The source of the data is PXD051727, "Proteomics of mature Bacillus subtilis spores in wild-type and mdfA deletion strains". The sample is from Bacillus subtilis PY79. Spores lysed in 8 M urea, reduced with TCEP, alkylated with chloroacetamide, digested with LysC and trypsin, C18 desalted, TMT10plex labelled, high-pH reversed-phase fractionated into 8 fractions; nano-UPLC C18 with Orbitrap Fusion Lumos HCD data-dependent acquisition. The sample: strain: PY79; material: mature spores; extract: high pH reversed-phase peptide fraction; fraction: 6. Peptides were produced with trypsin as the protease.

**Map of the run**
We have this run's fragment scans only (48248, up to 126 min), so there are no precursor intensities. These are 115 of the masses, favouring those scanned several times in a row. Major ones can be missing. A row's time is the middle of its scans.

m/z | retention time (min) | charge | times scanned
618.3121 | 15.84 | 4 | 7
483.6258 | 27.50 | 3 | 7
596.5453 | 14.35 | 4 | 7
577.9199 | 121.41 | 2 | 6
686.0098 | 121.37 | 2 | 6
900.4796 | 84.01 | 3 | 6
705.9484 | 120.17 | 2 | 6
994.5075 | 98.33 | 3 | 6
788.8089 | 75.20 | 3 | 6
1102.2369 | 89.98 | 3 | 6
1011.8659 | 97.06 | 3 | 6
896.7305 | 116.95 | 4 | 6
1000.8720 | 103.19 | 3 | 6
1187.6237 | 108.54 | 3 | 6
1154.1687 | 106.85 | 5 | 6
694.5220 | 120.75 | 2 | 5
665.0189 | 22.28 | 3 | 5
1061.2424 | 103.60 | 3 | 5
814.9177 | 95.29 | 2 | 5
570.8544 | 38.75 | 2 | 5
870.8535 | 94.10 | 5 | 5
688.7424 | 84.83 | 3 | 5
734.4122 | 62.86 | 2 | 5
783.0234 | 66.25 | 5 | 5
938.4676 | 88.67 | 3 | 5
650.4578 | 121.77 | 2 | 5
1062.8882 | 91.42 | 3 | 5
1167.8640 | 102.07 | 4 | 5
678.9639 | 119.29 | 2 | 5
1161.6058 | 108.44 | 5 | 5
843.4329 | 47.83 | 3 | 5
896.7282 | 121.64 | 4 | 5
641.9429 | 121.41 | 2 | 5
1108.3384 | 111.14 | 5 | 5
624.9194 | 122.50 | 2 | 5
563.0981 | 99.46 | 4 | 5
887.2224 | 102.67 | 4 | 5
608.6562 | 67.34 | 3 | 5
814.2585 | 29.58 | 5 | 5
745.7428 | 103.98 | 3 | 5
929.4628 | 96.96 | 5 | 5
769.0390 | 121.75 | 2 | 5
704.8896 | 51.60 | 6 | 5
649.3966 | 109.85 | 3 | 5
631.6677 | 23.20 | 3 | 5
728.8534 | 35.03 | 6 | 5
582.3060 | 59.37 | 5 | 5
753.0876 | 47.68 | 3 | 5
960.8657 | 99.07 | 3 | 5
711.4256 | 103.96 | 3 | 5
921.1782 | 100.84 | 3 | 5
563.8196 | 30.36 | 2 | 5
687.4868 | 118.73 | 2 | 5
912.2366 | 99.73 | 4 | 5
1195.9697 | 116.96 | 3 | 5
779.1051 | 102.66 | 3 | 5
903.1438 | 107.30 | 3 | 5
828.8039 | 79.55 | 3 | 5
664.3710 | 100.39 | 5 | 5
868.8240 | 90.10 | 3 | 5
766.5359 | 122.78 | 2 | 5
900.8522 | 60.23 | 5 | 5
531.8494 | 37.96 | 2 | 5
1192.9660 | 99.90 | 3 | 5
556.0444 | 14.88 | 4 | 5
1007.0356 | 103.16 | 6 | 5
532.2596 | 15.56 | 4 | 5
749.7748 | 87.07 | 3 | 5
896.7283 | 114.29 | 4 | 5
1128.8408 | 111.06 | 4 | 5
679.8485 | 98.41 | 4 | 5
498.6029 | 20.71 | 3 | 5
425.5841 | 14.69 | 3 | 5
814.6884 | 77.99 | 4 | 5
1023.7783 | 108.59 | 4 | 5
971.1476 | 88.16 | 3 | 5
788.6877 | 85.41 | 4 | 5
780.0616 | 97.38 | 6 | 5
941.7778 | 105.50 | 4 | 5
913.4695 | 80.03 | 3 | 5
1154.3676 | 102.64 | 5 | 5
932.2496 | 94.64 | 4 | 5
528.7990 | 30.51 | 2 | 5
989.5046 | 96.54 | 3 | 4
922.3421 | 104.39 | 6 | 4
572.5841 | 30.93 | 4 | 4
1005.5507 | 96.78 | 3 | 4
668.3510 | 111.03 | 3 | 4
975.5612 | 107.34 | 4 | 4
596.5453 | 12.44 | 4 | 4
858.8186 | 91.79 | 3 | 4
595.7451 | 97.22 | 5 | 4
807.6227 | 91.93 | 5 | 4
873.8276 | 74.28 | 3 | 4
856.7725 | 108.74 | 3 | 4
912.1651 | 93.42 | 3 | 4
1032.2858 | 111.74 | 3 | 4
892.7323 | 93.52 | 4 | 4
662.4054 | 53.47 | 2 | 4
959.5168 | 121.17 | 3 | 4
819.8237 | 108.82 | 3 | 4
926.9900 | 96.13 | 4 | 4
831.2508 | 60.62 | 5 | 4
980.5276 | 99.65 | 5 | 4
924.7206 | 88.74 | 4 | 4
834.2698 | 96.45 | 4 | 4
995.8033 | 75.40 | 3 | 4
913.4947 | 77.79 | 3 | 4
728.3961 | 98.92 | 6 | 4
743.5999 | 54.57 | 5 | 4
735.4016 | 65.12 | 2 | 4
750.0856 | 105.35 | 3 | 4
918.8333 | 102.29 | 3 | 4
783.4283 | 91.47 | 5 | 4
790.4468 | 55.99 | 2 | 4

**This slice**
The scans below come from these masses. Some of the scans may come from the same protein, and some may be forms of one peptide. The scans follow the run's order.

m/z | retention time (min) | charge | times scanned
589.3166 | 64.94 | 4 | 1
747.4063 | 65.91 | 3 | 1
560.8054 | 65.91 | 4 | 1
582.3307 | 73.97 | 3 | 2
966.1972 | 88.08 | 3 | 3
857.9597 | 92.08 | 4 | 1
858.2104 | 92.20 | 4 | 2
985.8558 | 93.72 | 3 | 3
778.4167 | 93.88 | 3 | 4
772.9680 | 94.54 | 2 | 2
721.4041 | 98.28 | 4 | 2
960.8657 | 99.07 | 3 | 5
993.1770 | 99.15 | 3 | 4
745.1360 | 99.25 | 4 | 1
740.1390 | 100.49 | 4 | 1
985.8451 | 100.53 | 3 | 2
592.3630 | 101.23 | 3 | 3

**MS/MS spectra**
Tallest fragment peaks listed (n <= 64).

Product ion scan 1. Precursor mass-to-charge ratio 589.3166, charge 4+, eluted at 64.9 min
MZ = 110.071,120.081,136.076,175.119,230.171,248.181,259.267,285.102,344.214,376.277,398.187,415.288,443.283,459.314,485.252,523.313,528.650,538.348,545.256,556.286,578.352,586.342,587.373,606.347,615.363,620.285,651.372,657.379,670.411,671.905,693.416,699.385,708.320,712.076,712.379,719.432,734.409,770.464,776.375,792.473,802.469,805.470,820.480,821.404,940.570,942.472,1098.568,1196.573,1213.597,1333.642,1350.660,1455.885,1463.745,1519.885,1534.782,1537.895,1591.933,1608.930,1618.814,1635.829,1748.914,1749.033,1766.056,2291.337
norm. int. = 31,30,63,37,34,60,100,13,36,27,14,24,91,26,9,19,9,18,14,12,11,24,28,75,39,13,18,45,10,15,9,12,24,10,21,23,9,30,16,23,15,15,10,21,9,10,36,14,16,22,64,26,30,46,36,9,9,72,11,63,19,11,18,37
Putative peptide: (tmt)-NVYLTALHDRNETLFYR (0.99)
Source protein: NAD-dependent malic enzyme 3 (malS, O34389)
Fragment matches: y1 = 175.119, y3 = 485.252, y5 = 699.385, y7 = 942.472, y8 = 1098.568, y9 = 1213.597, y10 = 1350.660, y11 = 1463.745, y12 = 1534.782, y13 = 1635.829, y14 = 1748.914, b1 = 344.214, b2 = 443.283, b3 = 606.347, b4 = 719.432, b5 = 820.480, y9-NH3 = 1196.573, y10-NH3 = 1333.642, y13-NH3 = 1618.814, b5-H2O = 802.469, a2 = 415.288, a3 = 578.352, immonium H = 110.071, immonium F = 120.081, immonium Y = 136.076, intact tag = 230.171

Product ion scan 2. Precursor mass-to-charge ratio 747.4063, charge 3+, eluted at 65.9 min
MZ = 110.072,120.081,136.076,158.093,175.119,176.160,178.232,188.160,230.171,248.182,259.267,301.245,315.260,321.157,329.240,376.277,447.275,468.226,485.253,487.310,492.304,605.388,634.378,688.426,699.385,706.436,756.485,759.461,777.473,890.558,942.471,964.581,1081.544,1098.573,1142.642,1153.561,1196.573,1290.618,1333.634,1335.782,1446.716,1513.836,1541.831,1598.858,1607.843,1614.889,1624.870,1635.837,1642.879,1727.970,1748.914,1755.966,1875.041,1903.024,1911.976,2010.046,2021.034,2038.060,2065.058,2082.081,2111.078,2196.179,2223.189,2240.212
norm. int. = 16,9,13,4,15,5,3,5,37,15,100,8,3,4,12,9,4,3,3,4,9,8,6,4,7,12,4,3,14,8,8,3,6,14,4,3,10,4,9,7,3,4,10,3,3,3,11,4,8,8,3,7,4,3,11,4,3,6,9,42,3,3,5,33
Against scan 1, this peptide measures about 114.04 Da lighter. The peaks in common include that scan's y1, y3, y5, y7, y8, y13 and y14. Moved by the same mass: scan 1's b2 to 329.240 (b1 here), b3 to 492.304 (b2 here), b4 to 605.388 (b3 here), b5 to 706.436 (b4 here).
Putative peptide: (tmt)-VYLTALHDRNETLFYR (0.99)
Source protein: NAD-dependent malic enzyme 3 (malS, O34389)
Fragment matches: y1 = 175.119, y3 = 485.253, y5 = 699.385, y7 = 942.471, y8 = 1098.573, y13 = 1635.837, y14 = 1748.914, y15 = 1911.976, b1 = 329.240, b2 = 492.304, b3 = 605.388, b4 = 706.436, b5 = 777.473, b6 = 890.558, b8 = 1142.642, b11 = 1541.831, b12 = 1642.879, b13 = 1755.966, b14 = 1903.024, y1-NH3 = 158.093, y2-NH3 = 321.157, y3-NH3 = 468.226, y8-NH3 = 1081.544, y9-NH3 = 1196.573, y10-NH3 = 1333.634, y11-NH3 = 1446.716, b4-H2O = 688.426, b5-H2O = 759.461, b12-H2O = 1624.870, a1 = 301.245, a11 = 1513.836, a12 = 1614.889, a13 = 1727.970, a14 = 1875.041, precursor = 2240.212, immonium H = 110.072, immonium F = 120.081, immonium Y = 136.076, intact tag = 230.171

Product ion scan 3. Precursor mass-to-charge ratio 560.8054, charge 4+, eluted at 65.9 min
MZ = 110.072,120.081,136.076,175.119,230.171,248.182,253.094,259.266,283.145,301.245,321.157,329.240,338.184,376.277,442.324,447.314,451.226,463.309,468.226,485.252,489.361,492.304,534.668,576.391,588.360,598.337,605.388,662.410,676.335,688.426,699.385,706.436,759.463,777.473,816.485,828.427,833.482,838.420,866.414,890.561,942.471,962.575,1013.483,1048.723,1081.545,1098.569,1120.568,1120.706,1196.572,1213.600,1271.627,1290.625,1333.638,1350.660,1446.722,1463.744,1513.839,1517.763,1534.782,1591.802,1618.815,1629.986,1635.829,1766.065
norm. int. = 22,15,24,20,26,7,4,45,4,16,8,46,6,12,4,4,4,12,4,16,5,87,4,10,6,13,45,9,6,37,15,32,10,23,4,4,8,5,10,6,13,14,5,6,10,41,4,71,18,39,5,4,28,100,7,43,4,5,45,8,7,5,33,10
Same neutral mass as scan 2, at another charge and at about the same time. Recurring here: that scan's b5, b6, y1, y3, y5, y7, y8 and y13.
Putative peptide: (tmt)-VYLTALHDRNETLFYR (0.99)
Source protein: NAD-dependent malic enzyme 3 (malS, O34389)
Fragment matches: y1 = 175.119, y2 = 338.184, y3 = 485.252, y4 = 598.337, y5 = 699.385, y6 = 828.427, y7 = 942.471, y8 = 1098.569, y9 = 1213.600, y10 = 1350.660, y11 = 1463.744, y12 = 1534.782, y13 = 1635.829, b1 = 329.240, b2 = 492.304, b3 = 605.388, b4 = 706.436, b5 = 777.473, b6 = 890.561, y2-NH3 = 321.157, y3-NH3 = 468.226, y8-NH3 = 1081.545, y9-NH3 = 1196.572, y10-NH3 = 1333.638, y11-NH3 = 1446.722, y12-NH3 = 1517.763, y13-NH3 = 1618.815, b4-H2O = 688.426, b5-H2O = 759.463, a1 = 301.245, int. HD = 253.094, immonium H = 110.072, immonium F = 120.081, immonium Y = 136.076, intact tag = 230.171

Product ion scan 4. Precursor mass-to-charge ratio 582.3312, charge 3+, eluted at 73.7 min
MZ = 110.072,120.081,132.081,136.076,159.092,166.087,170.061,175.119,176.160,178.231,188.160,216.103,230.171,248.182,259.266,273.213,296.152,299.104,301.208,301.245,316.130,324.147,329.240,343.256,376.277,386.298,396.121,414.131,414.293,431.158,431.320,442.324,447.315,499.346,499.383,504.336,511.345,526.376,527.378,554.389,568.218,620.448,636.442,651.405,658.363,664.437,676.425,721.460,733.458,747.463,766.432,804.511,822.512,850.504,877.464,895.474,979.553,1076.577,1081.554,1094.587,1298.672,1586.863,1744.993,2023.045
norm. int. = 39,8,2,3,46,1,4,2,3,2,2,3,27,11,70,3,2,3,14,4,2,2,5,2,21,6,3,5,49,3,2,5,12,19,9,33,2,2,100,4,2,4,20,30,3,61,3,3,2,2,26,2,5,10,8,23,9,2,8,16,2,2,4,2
Putative peptide: (tmt)-ALLHWEDFGAK(tmt) (0.99)
Source protein: NAD-dependent malic enzyme 3 (malS, O34389)
Fragment matches: y1 = 376.277, y2 = 447.315, y3 = 504.336, y4 = 651.405, y5 = 766.432, y6 = 895.474, y7 = 1081.554, b1 = 301.208, b2 = 414.293, b3 = 527.378, b4 = 664.437, b6 = 979.553, b7 = 1094.587, b9 = 1298.672, y6-H2O = 877.464, b7-H2O = 1076.577, a1 = 273.213, a2 = 386.298, a3 = 499.383, a4 = 636.442, precursor = 1744.993, int. HW-CO = 296.152, int. WE = 316.130, int. HW = 324.147, int. WED = 431.158, int. HWED = 568.218, immonium H = 110.072, immonium F = 120.081, immonium W = 159.092, intact tag = 230.171

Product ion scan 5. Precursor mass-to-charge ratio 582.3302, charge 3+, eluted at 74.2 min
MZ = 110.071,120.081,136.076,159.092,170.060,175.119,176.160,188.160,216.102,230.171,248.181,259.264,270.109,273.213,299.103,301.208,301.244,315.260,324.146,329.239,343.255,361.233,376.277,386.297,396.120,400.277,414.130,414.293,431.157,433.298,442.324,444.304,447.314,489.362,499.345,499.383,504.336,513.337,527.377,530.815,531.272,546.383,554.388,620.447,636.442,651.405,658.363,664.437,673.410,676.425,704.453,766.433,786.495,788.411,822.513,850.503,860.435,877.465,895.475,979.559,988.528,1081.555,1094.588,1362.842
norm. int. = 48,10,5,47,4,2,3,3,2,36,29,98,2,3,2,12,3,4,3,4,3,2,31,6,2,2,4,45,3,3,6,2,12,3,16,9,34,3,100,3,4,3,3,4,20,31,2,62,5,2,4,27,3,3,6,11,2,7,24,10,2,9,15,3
The same precursor as scan 4. The peaks in common include that scan's b7, y1, y2, y3, y4, y5, y6 and y7.
Putative peptide: (tmt)-ALLHWEDFGAK(tmt) (0.99)
Source protein: NAD-dependent malic enzyme 3 (malS, O34389)
Fragment matches: y1 = 376.277, y2 = 447.314, y3 = 504.336, y4 = 651.405, y5 = 766.433, y6 = 895.475, y7 = 1081.555, b1 = 301.208, b2 = 414.293, b3 = 527.377, b4 = 664.437, b6 = 979.559, b7 = 1094.588, y6-H2O = 877.465, a1 = 273.213, a2 = 386.297, a3 = 499.383, a4 = 636.442, int. HW = 324.146, int. WED = 431.157, immonium H = 110.071, immonium F = 120.081, immonium W = 159.092, intact tag = 230.171

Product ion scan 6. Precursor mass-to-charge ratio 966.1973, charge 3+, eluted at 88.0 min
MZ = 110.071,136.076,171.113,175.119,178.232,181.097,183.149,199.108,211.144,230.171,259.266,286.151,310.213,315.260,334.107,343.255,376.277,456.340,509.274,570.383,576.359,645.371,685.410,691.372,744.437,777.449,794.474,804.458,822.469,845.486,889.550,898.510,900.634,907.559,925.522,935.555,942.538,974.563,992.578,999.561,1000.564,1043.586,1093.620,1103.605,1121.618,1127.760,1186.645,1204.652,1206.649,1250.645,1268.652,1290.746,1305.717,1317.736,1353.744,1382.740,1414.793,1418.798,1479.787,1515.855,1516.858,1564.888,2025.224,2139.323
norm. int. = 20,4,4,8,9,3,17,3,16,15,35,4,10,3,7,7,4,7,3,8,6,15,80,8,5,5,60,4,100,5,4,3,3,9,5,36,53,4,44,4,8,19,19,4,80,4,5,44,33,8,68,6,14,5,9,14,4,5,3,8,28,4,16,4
Putative peptide: (tmt)-LLNDHLGEM(ox)LPIVYTPTVGTAIQR (0.99)
Source protein: NAD-dependent malic enzyme 3 (malS, O34389)
Fragment matches: y1 = 175.119, y6 = 645.371, y7 = 744.437, y8 = 845.486, y9 = 942.538, y10 = 1043.586, y11 = 1206.649, y12 = 1305.717, y13 = 1418.798, y14 = 1515.855, b1 = 343.255, b2 = 456.340, b3 = 570.383, b4 = 685.410, b5 = 822.469, b6 = 935.555, b7 = 992.578, b8 = 1121.618, b9 = 1268.652, b10 2+ = 691.372, y2-NH3 = 286.151, b5-H2O = 804.458, b7-H2O = 974.563, b8-H2O = 1103.605, b9-CH4SO = 1204.652, b9-H2O = 1250.645, b10-CH4SO = 1317.736, b11-CH4SO = 1414.793, a1 = 315.260, a5 = 794.474, a6 = 907.559, a8 = 1093.620, int. LG = 171.113, int. TP-H2O = 181.097, int. LP-CO = 183.149, int. TP = 199.108, int. LP = 211.144, int. PIV = 310.213, int. GEM(ox) = 334.107, immonium H = 110.071, immonium Y = 136.076, intact tag = 230.171
Apparently also in the isolation window: (tmt)-K(tmt)IISINPANK(tmt)EEIIGYASTADQELAEK(tmt), charge 4, m/z 966.31; its peaks: y1 = 376.277, y3 = 576.359, b4 = 900.634, b6 = 1127.760, b12 = 2025.224

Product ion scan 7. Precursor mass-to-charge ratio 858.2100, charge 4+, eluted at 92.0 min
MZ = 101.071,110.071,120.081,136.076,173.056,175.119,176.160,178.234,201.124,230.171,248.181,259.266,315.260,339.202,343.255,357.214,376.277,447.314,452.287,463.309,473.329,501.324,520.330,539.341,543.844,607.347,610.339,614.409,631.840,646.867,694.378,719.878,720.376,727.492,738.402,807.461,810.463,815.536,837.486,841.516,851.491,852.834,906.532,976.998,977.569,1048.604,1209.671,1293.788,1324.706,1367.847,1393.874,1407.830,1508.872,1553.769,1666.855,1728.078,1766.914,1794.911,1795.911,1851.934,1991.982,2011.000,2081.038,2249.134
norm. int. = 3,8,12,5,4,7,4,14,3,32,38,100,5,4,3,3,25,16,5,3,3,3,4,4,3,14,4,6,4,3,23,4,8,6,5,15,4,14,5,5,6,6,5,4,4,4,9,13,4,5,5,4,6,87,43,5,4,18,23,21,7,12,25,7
Putative peptide: (tmt)-DK(tmt)VC(cam)TFNDDIQGTGAVSLAAVLSC(cam)AK(tmt) picked at isotope +2 (0.99)
Source protein: NAD-dependent malic enzyme 3 (malS, O34389)
Fragment matches: y1 = 376.277, y2 = 447.314, y3 = 607.347, y4 = 694.378, y5 = 807.461, y6 = 906.532, y7 = 977.569, y8 = 1048.604, b6 = 1209.671, b8 2+ = 719.878, b9 = 1553.769, b10 = 1666.855, b11 = 1794.911, b12 = 1851.934, b13 2+ = 976.998, b15 = 2081.038, b14-H2O = 1991.982, b17-H2O = 2249.134, a11 = 1766.914, int. SL = 201.124, immonium Q = 101.071, immonium F = 120.081, intact tag = 230.171, b8 2+ 13C = 720.376, b11 13C = 1795.911

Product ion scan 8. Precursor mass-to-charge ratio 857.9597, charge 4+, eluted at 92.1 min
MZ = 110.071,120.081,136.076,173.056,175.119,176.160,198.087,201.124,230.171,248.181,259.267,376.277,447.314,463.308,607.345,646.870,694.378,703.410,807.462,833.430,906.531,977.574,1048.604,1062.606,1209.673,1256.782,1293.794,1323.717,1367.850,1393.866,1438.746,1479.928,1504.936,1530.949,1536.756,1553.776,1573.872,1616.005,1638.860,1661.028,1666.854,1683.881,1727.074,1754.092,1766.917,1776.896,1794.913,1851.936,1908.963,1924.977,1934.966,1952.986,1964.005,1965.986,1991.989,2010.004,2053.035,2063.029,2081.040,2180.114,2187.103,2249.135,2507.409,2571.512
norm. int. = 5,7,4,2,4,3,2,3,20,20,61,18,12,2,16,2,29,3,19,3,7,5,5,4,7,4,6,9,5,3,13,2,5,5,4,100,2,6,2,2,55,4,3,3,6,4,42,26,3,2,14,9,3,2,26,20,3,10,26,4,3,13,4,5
Putative peptide: (tmt)-DK(tmt)VC(cam)TFNDDIQGTGAVSLAAVLSC(cam)AK(tmt) picked at isotope +1 (0.99)
Source protein: NAD-dependent malic enzyme 3 (malS, O34389)
Fragment matches: y1 = 376.277, y2 = 447.314, y3 = 607.345, y4 = 694.378, y5 = 807.462, y6 = 906.531, y7 = 977.574, y8 = 1048.604, b5 = 1062.606, b6 = 1209.673, b7 = 1323.717, b8 = 1438.746, b9 = 1553.776, b10 = 1666.854, b11 = 1794.913, b12 = 1851.936, b13 = 1952.986, b14 = 2010.004, b15 = 2081.040, b16 = 2180.114, b9-NH3 = 1536.756, b11-H2O = 1776.896, b13-H2O = 1934.966, b14-H2O = 1991.989, b15-H2O = 2063.029, b17-H2O = 2249.135, a10 = 1638.860, a11 = 1766.917, a13 = 1924.977, int. SL = 201.124, immonium F = 120.081, intact tag = 230.171

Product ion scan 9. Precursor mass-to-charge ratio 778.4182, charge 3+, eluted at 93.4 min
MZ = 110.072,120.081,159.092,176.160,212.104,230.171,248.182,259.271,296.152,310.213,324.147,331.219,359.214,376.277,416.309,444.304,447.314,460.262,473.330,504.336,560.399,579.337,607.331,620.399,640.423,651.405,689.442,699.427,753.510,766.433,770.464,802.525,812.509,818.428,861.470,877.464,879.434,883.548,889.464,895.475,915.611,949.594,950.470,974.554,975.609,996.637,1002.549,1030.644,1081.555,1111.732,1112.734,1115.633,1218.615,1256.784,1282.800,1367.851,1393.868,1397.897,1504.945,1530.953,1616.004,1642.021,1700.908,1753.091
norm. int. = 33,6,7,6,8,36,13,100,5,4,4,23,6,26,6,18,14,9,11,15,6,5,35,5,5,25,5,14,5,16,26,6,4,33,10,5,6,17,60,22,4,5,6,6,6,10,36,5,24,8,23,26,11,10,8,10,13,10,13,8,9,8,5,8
Against scan 4, the neutral mass is about 588.26 Da heavier. Shared peaks include scan 4's y1, y2, y3, y4, y5, y6 and y7. Shifted by that mass: that scan's b1 to 889.464 (b6 here), b2 to 1002.549 (b7 here), b3 to 1115.633 (b8 here).
Putative peptide: (tmt)-ETFPNALLHWEDFGAK(tmt) (0.99)
Source protein: NAD-dependent malic enzyme 3 (malS, O34389)
Fragment matches: y1 = 376.277, y2 = 447.314, y3 = 504.336, y4 = 651.405, y5 = 766.433, y6 = 895.475, y7 = 1081.555, y8 = 1218.615, b1 = 359.214, b2 = 460.262, b3 = 607.331, b5 = 818.428, b6 = 889.464, b7 = 1002.549, b8 = 1115.633, y6-H2O = 877.464, a1 = 331.219, a3 = 579.337, a6 = 861.470, a7 = 974.554, int. PN = 212.104, int. HW-CO = 296.152, int. HW = 324.147, immonium H = 110.072, immonium F = 120.081, immonium W = 159.092, intact tag = 230.171
Apparently also in the isolation window: (tmt)-TIPVILEIAK(tmt), charge 2, m/z 778.02; its peaks: b2 = 444.304, y3 = 560.399, b4 = 640.423, y4 = 689.442, b5 = 753.510, y5 = 802.525, y6 = 915.611, y8 = 1111.732

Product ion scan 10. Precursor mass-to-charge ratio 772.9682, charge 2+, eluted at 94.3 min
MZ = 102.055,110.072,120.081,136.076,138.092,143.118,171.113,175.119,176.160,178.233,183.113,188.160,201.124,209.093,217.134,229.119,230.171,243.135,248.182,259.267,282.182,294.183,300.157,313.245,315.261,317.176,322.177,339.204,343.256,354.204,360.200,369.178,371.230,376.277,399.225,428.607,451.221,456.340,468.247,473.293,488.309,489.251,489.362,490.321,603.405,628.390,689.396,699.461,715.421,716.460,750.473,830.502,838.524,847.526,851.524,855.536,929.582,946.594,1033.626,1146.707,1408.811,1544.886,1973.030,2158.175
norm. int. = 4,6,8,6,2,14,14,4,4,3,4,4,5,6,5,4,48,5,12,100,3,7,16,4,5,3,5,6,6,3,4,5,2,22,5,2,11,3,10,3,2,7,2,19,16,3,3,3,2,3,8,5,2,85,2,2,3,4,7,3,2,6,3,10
Putative peptide: GLEVLSVPFLNK(tmt) (0.99)
Source protein: NAD-dependent malic enzyme 3 (malS, O34389)
Fragment matches: y1 = 376.277, y2 = 490.321, y3 = 603.405, y4 = 750.473, y5 = 847.526, y6 = 946.594, y7 = 1033.626, y8 = 1146.707, b2 = 171.113, b3 = 300.157, b4 = 399.225, y2-NH3 = 473.293, y5-NH3 = 830.502, a2 = 143.118, a4 = 371.230, immonium E = 102.055, immonium F = 120.081, intact tag = 230.171

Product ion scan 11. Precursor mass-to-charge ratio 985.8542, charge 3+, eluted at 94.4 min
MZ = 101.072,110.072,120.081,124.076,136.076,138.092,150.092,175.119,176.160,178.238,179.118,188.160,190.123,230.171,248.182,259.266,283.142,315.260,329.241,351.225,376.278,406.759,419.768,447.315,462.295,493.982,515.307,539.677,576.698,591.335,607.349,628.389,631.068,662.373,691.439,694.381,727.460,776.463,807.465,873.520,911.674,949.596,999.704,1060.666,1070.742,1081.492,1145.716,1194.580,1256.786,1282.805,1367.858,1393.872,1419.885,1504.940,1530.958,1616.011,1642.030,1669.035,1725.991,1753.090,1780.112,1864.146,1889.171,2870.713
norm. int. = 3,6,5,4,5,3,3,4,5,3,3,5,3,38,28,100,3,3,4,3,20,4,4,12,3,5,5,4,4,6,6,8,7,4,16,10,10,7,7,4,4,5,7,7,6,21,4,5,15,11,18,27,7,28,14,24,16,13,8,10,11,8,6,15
Putative peptide: (tmt)-VC(cam)TFNDDIQGTGAVSLAAVLSC(cam)AK(tmt) (0.90)
Source protein: NAD-dependent malic enzyme 3 (malS, O34389)
Fragment matches: y1 = 376.278, y2 = 447.315, y3 = 607.349, y4 = 694.381, y5 = 807.465, b1 = 329.241, b7 = 1081.492, b8 = 1194.580, immonium Q = 101.072, immonium F = 120.081, intact tag = 230.171

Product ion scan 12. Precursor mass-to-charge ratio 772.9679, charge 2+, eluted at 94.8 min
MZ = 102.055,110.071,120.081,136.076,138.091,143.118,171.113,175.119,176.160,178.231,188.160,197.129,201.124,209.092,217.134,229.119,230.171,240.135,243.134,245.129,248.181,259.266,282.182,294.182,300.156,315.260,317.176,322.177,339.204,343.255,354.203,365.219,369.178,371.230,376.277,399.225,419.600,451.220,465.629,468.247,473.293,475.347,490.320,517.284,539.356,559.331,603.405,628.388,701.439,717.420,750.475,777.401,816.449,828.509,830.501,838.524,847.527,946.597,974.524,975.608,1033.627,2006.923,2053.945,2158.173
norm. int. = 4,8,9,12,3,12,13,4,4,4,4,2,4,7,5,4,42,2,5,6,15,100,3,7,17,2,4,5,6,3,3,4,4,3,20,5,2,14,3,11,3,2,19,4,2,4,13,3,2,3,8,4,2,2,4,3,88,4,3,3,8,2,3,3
Same precursor as scan 10. The peaks in common include that scan's b4, y1, y2, y3, y4, y5, y6 and y7.
Putative peptide: GLEVLSVPFLNK(tmt) (0.99)
Source protein: NAD-dependent malic enzyme 3 (malS, O34389)
Fragment matches: y1 = 376.277, y2 = 490.320, y3 = 603.405, y4 = 750.475, y5 = 847.527, y6 = 946.597, y7 = 1033.627, b2 = 171.113, b3 = 300.156, b4 = 399.225, y2-NH3 = 473.293, y5-NH3 = 830.501, a2 = 143.118, a4 = 371.230, immonium E = 102.055, immonium F = 120.081, intact tag = 230.171

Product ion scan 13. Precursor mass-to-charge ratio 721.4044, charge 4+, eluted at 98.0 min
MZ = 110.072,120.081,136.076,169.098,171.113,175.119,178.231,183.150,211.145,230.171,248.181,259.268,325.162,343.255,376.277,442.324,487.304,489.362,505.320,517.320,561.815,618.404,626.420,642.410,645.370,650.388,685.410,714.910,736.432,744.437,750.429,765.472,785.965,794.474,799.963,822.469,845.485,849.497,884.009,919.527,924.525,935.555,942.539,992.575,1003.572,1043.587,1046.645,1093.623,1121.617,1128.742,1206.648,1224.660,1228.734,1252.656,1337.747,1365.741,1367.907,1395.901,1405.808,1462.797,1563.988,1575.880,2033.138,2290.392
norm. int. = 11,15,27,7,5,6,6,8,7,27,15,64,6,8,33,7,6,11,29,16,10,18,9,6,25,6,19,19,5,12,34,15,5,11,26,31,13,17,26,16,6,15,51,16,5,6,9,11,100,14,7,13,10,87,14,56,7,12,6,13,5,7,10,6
Putative peptide: (tmt)-LLNDHLGEMLPIVYTPTVGTAIQR picked at isotope +2 (0.99)
Source protein: NAD-dependent malic enzyme 3 (malS, O34389)
Fragment matches: y1 = 175.119, y4 = 487.304, y6 = 645.370, y7 = 744.437, y8 = 845.485, y9 = 942.539, y10 = 1043.587, y11 = 1206.648, b1 = 343.255, b4 = 685.410, b5 = 822.469, b6 = 935.555, b7 = 992.575, b8 = 1121.617, b9 = 1252.656, b10 = 1365.741, b11 = 1462.797, b12 = 1575.880, y9-H2O = 924.525, b21-NH3 2+ = 1224.660, a5 = 794.474, a8 = 1093.623, a10 = 1337.747, int. LG = 171.113, int. LP-CO = 183.150, int. LP = 211.145, immonium H = 110.072, immonium Y = 136.076, intact tag = 230.171

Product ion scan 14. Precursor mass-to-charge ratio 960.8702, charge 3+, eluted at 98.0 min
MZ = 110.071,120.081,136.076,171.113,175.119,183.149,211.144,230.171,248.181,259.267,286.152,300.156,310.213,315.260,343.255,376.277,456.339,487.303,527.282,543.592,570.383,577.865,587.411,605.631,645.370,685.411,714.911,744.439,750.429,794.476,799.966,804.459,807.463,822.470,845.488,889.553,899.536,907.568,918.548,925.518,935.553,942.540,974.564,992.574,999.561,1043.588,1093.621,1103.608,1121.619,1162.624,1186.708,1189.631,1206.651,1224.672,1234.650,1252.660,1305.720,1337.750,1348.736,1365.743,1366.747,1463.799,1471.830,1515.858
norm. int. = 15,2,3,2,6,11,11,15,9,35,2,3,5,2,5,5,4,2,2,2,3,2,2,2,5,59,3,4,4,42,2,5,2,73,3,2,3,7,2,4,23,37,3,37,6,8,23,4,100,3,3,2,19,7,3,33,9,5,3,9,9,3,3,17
Compared with scan 6, the neutral mass is about 15.98 Da lighter. Shared peaks include scan 6's y6, y7, y8, y9, y10, y11, y12 and y14. Moved by the same mass: that scan's b9 to 1252.660.
Putative peptide: (tmt)-LLNDHLGEMLPIVYTPTVGTAIQR (0.99)
Source protein: NAD-dependent malic enzyme 3 (malS, O34389)
Fragment matches: y1 = 175.119, y4 = 487.303, y6 = 645.370, y7 = 744.439, y8 = 845.488, y9 = 942.540, y10 = 1043.588, y11 = 1206.651, y12 = 1305.720, y14 = 1515.858, b1 = 343.255, b2 = 456.339, b3 = 570.383, b4 = 685.411, b5 = 822.470, b6 = 935.553, b7 = 992.574, b8 = 1121.619, b9 = 1252.660, b10 = 1365.743, y2-NH3 = 286.152, y9-NH3 = 925.518, y11-NH3 = 1189.631, b5-H2O = 804.459, b7-H2O = 974.564, b8-H2O = 1103.608, b9-H2O = 1234.650, a1 = 315.260, a5 = 794.476, a8 = 1093.621, a9 = 1224.672, a10 = 1337.750, int. LG = 171.113, int. LP-CO = 183.149, int. LP = 211.144, int. LGE = 300.156, int. PIV = 310.213, int. PTVGTA = 527.282, immonium H = 110.071, immonium Y = 136.076, intact tag = 230.171, b10 13C = 1366.747

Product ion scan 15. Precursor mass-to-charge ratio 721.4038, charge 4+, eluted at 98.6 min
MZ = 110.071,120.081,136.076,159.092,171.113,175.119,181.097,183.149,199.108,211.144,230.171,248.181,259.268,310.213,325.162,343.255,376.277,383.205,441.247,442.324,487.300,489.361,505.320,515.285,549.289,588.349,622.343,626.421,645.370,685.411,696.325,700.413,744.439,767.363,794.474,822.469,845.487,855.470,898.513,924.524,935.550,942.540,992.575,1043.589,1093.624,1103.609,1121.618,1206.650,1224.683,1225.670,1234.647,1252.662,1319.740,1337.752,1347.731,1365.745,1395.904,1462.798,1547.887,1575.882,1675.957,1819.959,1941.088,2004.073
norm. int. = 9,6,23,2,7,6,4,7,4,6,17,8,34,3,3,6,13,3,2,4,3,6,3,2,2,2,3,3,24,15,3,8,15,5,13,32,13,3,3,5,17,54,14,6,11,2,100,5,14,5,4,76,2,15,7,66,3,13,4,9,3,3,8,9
Putative peptide: (tmt)-LLNDHLGEMLPIVYTPTVGTAIQR picked at isotope +2 (0.99)
Source protein: NAD-dependent malic enzyme 3 (malS, O34389)
Fragment matches: y1 = 175.119, y4 = 487.300, y5 = 588.349, y6 = 645.370, y7 = 744.439, y8 = 845.487, y9 = 942.540, y10 = 1043.589, y11 = 1206.650, b1 = 343.255, b4 = 685.411, b5 = 822.469, b6 = 935.550, b7 = 992.575, b8 = 1121.618, b9 = 1252.662, b10 = 1365.745, b11 = 1462.798, b12 = 1575.882, y9-H2O = 924.524, b8-H2O = 1103.609, b9-H2O = 1234.647, b10-H2O = 1347.731, a5 = 794.474, a8 = 1093.624, a10 = 1337.752, a12 = 1547.887, int. LG = 171.113, int. TP-H2O = 181.097, int. LP-CO = 183.149, int. TP = 199.108, int. LP = 211.144, int. PIV = 310.213, immonium H = 110.071, immonium Y = 136.076, intact tag = 230.171

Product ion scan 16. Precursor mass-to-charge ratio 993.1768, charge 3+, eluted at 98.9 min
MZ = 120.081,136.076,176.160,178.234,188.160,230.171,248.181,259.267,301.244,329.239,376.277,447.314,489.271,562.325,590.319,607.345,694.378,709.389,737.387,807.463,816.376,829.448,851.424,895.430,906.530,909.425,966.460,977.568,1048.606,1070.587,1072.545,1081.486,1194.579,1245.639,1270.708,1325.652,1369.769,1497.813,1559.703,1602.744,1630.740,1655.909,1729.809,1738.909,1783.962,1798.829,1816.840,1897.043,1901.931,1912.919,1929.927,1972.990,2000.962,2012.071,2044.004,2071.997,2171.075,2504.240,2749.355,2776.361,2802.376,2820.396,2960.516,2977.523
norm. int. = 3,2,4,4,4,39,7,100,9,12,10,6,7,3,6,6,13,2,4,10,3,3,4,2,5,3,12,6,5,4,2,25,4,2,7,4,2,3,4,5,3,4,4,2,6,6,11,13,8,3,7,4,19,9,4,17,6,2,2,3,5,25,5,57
Putative peptide: not identified

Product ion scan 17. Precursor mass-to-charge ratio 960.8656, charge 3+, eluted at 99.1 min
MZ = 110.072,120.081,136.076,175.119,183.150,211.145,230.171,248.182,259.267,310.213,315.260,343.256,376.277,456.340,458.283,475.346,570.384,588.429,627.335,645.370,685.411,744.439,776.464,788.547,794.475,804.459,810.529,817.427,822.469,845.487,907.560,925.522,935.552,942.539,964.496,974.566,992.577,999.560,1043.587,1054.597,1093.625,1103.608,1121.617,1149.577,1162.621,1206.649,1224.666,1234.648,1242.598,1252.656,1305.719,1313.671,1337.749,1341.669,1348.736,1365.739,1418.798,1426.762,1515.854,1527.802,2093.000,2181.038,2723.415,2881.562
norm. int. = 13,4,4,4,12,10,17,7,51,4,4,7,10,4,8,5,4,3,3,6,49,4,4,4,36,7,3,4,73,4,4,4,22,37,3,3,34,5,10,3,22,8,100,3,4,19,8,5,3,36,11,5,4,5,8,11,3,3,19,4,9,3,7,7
The same precursor as scan 14. The peaks in common include that scan's y6, y7, y8, y9, y10, y11, y12 and y14.
Putative peptide: (tmt)-LLNDHLGEMLPIVYTPTVGTAIQR (0.99)
Source protein: NAD-dependent malic enzyme 3 (malS, O34389)
Fragment matches: y1 = 175.119, y6 = 645.370, y7 = 744.439, y8 = 845.487, y9 = 942.539, y10 = 1043.587, y11 = 1206.649, y12 = 1305.719, y13 = 1418.798, y14 = 1515.854, b1 = 343.256, b2 = 456.340, b3 = 570.384, b4 = 685.411, b5 = 822.469, b6 = 935.552, b7 = 992.577, b8 = 1121.617, b9 = 1252.656, b10 = 1365.739, y9-NH3 = 925.522, b5-H2O = 804.459, b7-H2O = 974.566, b8-H2O = 1103.608, b9-H2O = 1234.648, b21-NH3 2+ = 1224.666, a1 = 315.260, a5 = 794.475, a6 = 907.560, a8 = 1093.625, a10 = 1337.749, int. LP-CO = 183.150, int. LP = 211.145, int. PIV = 310.213, immonium H = 110.072, immonium Y = 136.076, intact tag = 230.171

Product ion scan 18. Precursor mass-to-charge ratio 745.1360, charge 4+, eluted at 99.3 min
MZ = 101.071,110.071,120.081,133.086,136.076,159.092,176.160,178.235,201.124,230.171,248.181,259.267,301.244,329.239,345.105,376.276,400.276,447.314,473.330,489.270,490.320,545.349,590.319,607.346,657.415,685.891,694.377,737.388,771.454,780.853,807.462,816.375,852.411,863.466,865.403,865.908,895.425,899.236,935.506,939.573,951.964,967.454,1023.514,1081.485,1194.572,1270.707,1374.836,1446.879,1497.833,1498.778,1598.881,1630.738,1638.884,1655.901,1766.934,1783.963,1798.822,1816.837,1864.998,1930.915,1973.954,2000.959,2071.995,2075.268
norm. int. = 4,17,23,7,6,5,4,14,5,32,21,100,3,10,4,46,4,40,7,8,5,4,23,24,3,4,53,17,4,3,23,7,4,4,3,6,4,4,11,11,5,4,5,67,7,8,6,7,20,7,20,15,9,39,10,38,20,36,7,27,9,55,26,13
Putative peptide: not identified

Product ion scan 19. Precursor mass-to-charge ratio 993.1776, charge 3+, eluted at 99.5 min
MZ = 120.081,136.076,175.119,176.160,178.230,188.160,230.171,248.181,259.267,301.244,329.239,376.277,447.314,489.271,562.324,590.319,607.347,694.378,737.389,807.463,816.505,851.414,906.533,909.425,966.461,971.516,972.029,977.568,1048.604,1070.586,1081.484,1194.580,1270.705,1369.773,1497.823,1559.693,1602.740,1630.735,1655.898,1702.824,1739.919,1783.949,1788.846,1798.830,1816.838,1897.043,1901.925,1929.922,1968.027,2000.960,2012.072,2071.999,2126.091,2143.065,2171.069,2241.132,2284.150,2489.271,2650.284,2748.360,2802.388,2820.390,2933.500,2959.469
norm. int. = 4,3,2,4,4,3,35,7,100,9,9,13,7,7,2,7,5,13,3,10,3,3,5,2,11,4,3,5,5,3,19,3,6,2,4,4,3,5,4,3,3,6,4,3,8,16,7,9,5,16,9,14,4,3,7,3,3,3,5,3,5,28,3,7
Putative peptide: unidentified

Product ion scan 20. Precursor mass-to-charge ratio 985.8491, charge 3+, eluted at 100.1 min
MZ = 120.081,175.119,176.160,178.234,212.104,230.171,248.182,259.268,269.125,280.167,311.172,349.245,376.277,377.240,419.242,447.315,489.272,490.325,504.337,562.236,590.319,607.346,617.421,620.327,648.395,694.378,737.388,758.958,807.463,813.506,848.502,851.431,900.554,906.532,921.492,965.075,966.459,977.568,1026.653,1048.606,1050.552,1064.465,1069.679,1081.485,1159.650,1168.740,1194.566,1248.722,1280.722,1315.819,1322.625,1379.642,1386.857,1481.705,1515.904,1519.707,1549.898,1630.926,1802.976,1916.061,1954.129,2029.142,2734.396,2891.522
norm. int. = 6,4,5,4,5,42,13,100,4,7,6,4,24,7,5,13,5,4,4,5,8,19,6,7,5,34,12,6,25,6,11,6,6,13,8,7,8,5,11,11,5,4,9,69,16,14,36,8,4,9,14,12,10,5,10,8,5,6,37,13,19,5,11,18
Same precursor as scan 11, but 6 min later. Recurring here: that scan's b7, b8, y1, y2, y3, y4 and y5.
Putative peptide: (tmt)-VC(cam)TFNDDIQGTGAVSLAAVLSC(cam)AK(tmt) (0.99)
Source protein: NAD-dependent malic enzyme 3 (malS, O34389)
Fragment matches: y1 = 376.277, y2 = 447.315, y3 = 607.346, y4 = 694.378, y5 = 807.463, y6 = 906.532, y7 = 977.568, y8 = 1048.606, y10 = 1248.722, b2 = 489.272, b3 = 590.319, b4 = 737.388, b5 = 851.431, b6 = 966.459, b7 = 1081.485, b8 = 1194.566, b9 = 1322.625, b10 = 1379.642, b7-NH3 = 1064.465, b12-H2O = 1519.707, immonium F = 120.081, intact tag = 230.171

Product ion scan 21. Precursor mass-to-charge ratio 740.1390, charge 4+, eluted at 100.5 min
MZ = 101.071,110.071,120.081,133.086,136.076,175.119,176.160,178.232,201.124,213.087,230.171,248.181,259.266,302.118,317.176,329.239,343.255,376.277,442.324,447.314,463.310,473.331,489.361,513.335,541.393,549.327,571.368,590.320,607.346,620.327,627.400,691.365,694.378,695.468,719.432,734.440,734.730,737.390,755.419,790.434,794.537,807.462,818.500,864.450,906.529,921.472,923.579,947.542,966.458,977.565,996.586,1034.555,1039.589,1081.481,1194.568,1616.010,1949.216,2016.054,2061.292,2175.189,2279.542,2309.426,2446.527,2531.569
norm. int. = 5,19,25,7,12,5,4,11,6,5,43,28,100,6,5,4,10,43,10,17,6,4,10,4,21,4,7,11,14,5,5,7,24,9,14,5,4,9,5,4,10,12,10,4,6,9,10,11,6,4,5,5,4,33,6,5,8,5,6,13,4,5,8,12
Putative peptide: (tmt)-VC(cam)TFNDDIQGTGAVSLAAVLSC(cam)AK(tmt) picked at isotope +2 (0.95)
Source protein: NAD-dependent malic enzyme 3 (malS, O34389)
Fragment matches: y1 = 376.277, y2 = 447.314, y3 = 607.346, y4 = 694.378, y5 = 807.462, y6 = 906.529, y7 = 977.565, b1 = 329.239, b3 = 590.320, b4 = 737.390, b6 = 966.458, b7 = 1081.481, b8 = 1194.568, y5-NH3 = 790.434, immonium Q = 101.071, immonium F = 120.081, intact tag = 230.171

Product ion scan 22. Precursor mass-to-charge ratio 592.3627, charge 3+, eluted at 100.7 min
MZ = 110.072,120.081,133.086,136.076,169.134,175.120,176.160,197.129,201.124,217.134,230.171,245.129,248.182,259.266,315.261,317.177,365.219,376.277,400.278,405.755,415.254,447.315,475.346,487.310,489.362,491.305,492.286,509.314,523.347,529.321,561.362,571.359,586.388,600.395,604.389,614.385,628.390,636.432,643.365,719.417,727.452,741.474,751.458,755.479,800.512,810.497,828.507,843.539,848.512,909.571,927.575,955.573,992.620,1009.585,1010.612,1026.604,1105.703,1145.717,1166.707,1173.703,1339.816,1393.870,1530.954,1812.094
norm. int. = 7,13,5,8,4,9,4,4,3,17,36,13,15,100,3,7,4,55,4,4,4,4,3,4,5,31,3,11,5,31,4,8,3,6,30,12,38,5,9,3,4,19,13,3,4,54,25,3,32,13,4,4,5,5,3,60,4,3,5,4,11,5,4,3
Putative peptide: (tmt)-GLEVLSVPFLN(deam)K(tmt) (0.99)
Source protein: NAD-dependent malic enzyme 3 (malS, O34389)
Fragment matches: y1 = 376.277, y2 = 491.305, y3 = 604.389, y4 = 751.458, y5 = 848.512, b2 = 400.278, b3 = 529.321, b4 = 628.390, b5 = 741.474, b6 = 828.507, b7 = 927.575, b6-H2O = 810.497, b7-H2O = 909.571, a4 = 600.395, a6 = 800.512, int. VP-CO = 169.134, int. VP = 197.129, int. LS = 201.124, int. PF-CO = 217.134, int. PF = 245.129, immonium F = 120.081, intact tag = 230.171

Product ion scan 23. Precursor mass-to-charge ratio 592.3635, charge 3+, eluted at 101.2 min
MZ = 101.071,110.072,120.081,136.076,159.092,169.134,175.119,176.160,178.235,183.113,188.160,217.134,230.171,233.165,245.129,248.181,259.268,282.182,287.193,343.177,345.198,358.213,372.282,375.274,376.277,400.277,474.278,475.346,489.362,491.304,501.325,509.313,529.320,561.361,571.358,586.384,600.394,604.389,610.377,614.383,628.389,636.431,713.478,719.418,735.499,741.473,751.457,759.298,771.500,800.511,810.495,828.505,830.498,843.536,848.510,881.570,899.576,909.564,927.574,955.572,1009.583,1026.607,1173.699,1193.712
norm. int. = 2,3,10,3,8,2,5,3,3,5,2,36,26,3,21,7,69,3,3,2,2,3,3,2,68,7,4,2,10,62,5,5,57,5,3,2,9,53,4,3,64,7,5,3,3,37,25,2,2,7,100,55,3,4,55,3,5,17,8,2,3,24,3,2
The same precursor as scan 22. Shared peaks include scan 22's b5, b6, b7, y1, y2, y3, y4 and y5.
Putative peptide: (tmt)-GLEVLSVPFLN(deam)K(tmt) (0.99)
Source protein: NAD-dependent malic enzyme 3 (malS, O34389)
Fragment matches: y1 = 376.277, y2 = 491.304, y3 = 604.389, y4 = 751.457, y5 = 848.510, b1 = 287.193, b2 = 400.277, b3 = 529.320, b4 = 628.389, b5 = 741.473, b6 = 828.505, b7 = 927.574, y2-NH3 = 474.278, b4-H2O = 610.377, b6-H2O = 810.495, b7-H2O = 909.564, a2 = 372.282, a3 = 501.325, a4 = 600.394, a5 = 713.478, a6 = 800.511, a7 = 899.576, int. PF-CO = 217.134, int. PF = 245.129, int. PFL = 358.213, immonium F = 120.081, intact tag = 230.171

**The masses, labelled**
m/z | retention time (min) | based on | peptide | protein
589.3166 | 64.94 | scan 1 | (tmt)-NVYLTALHDRNETLFYR | malS
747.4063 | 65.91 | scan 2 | (tmt)-VYLTALHDRNETLFYR | malS
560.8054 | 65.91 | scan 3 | (tmt)-VYLTALHDRNETLFYR | malS
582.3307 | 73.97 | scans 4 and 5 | (tmt)-ALLHWEDFGAK(tmt) | malS
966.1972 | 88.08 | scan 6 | (tmt)-LLNDHLGEM(ox)LPIVYTPTVGTAIQR | malS
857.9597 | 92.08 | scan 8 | (tmt)-DK(tmt)VC(cam)TFNDDIQGTGAVSLAAVLSC(cam)AK(tmt) picked at isotope +1 | malS
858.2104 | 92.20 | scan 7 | (tmt)-DK(tmt)VC(cam)TFNDDIQGTGAVSLAAVLSC(cam)AK(tmt) picked at isotope +2 | malS
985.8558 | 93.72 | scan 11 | (tmt)-VC(cam)TFNDDIQGTGAVSLAAVLSC(cam)AK(tmt) | malS
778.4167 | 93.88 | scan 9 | (tmt)-ETFPNALLHWEDFGAK(tmt) | malS
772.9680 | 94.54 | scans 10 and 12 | GLEVLSVPFLNK(tmt) | malS
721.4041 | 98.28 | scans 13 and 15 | (tmt)-LLNDHLGEMLPIVYTPTVGTAIQR picked at isotope +2 | malS
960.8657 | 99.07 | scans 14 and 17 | (tmt)-LLNDHLGEMLPIVYTPTVGTAIQR | malS
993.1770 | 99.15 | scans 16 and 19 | unknown | -
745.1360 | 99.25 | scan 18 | unknown | -
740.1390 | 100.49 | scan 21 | (tmt)-VC(cam)TFNDDIQGTGAVSLAAVLSC(cam)AK(tmt) picked at isotope +2 | malS
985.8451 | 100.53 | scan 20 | (tmt)-VC(cam)TFNDDIQGTGAVSLAAVLSC(cam)AK(tmt) | malS
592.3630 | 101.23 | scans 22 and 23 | (tmt)-GLEVLSVPFLN(deam)K(tmt) | malS

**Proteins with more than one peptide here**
- Scans 1, 2, 3, 4, 5, 6, 7, 8, 9, 10, 11, 12, 13, 14, 15, 17, 20, 21, 22 and 23: 8 peptides of NAD-dependent malic enzyme 3 (malS, O34389). These scans cover residues 18-29, 75-115, 239-254 and 265-290 of its 566 residues.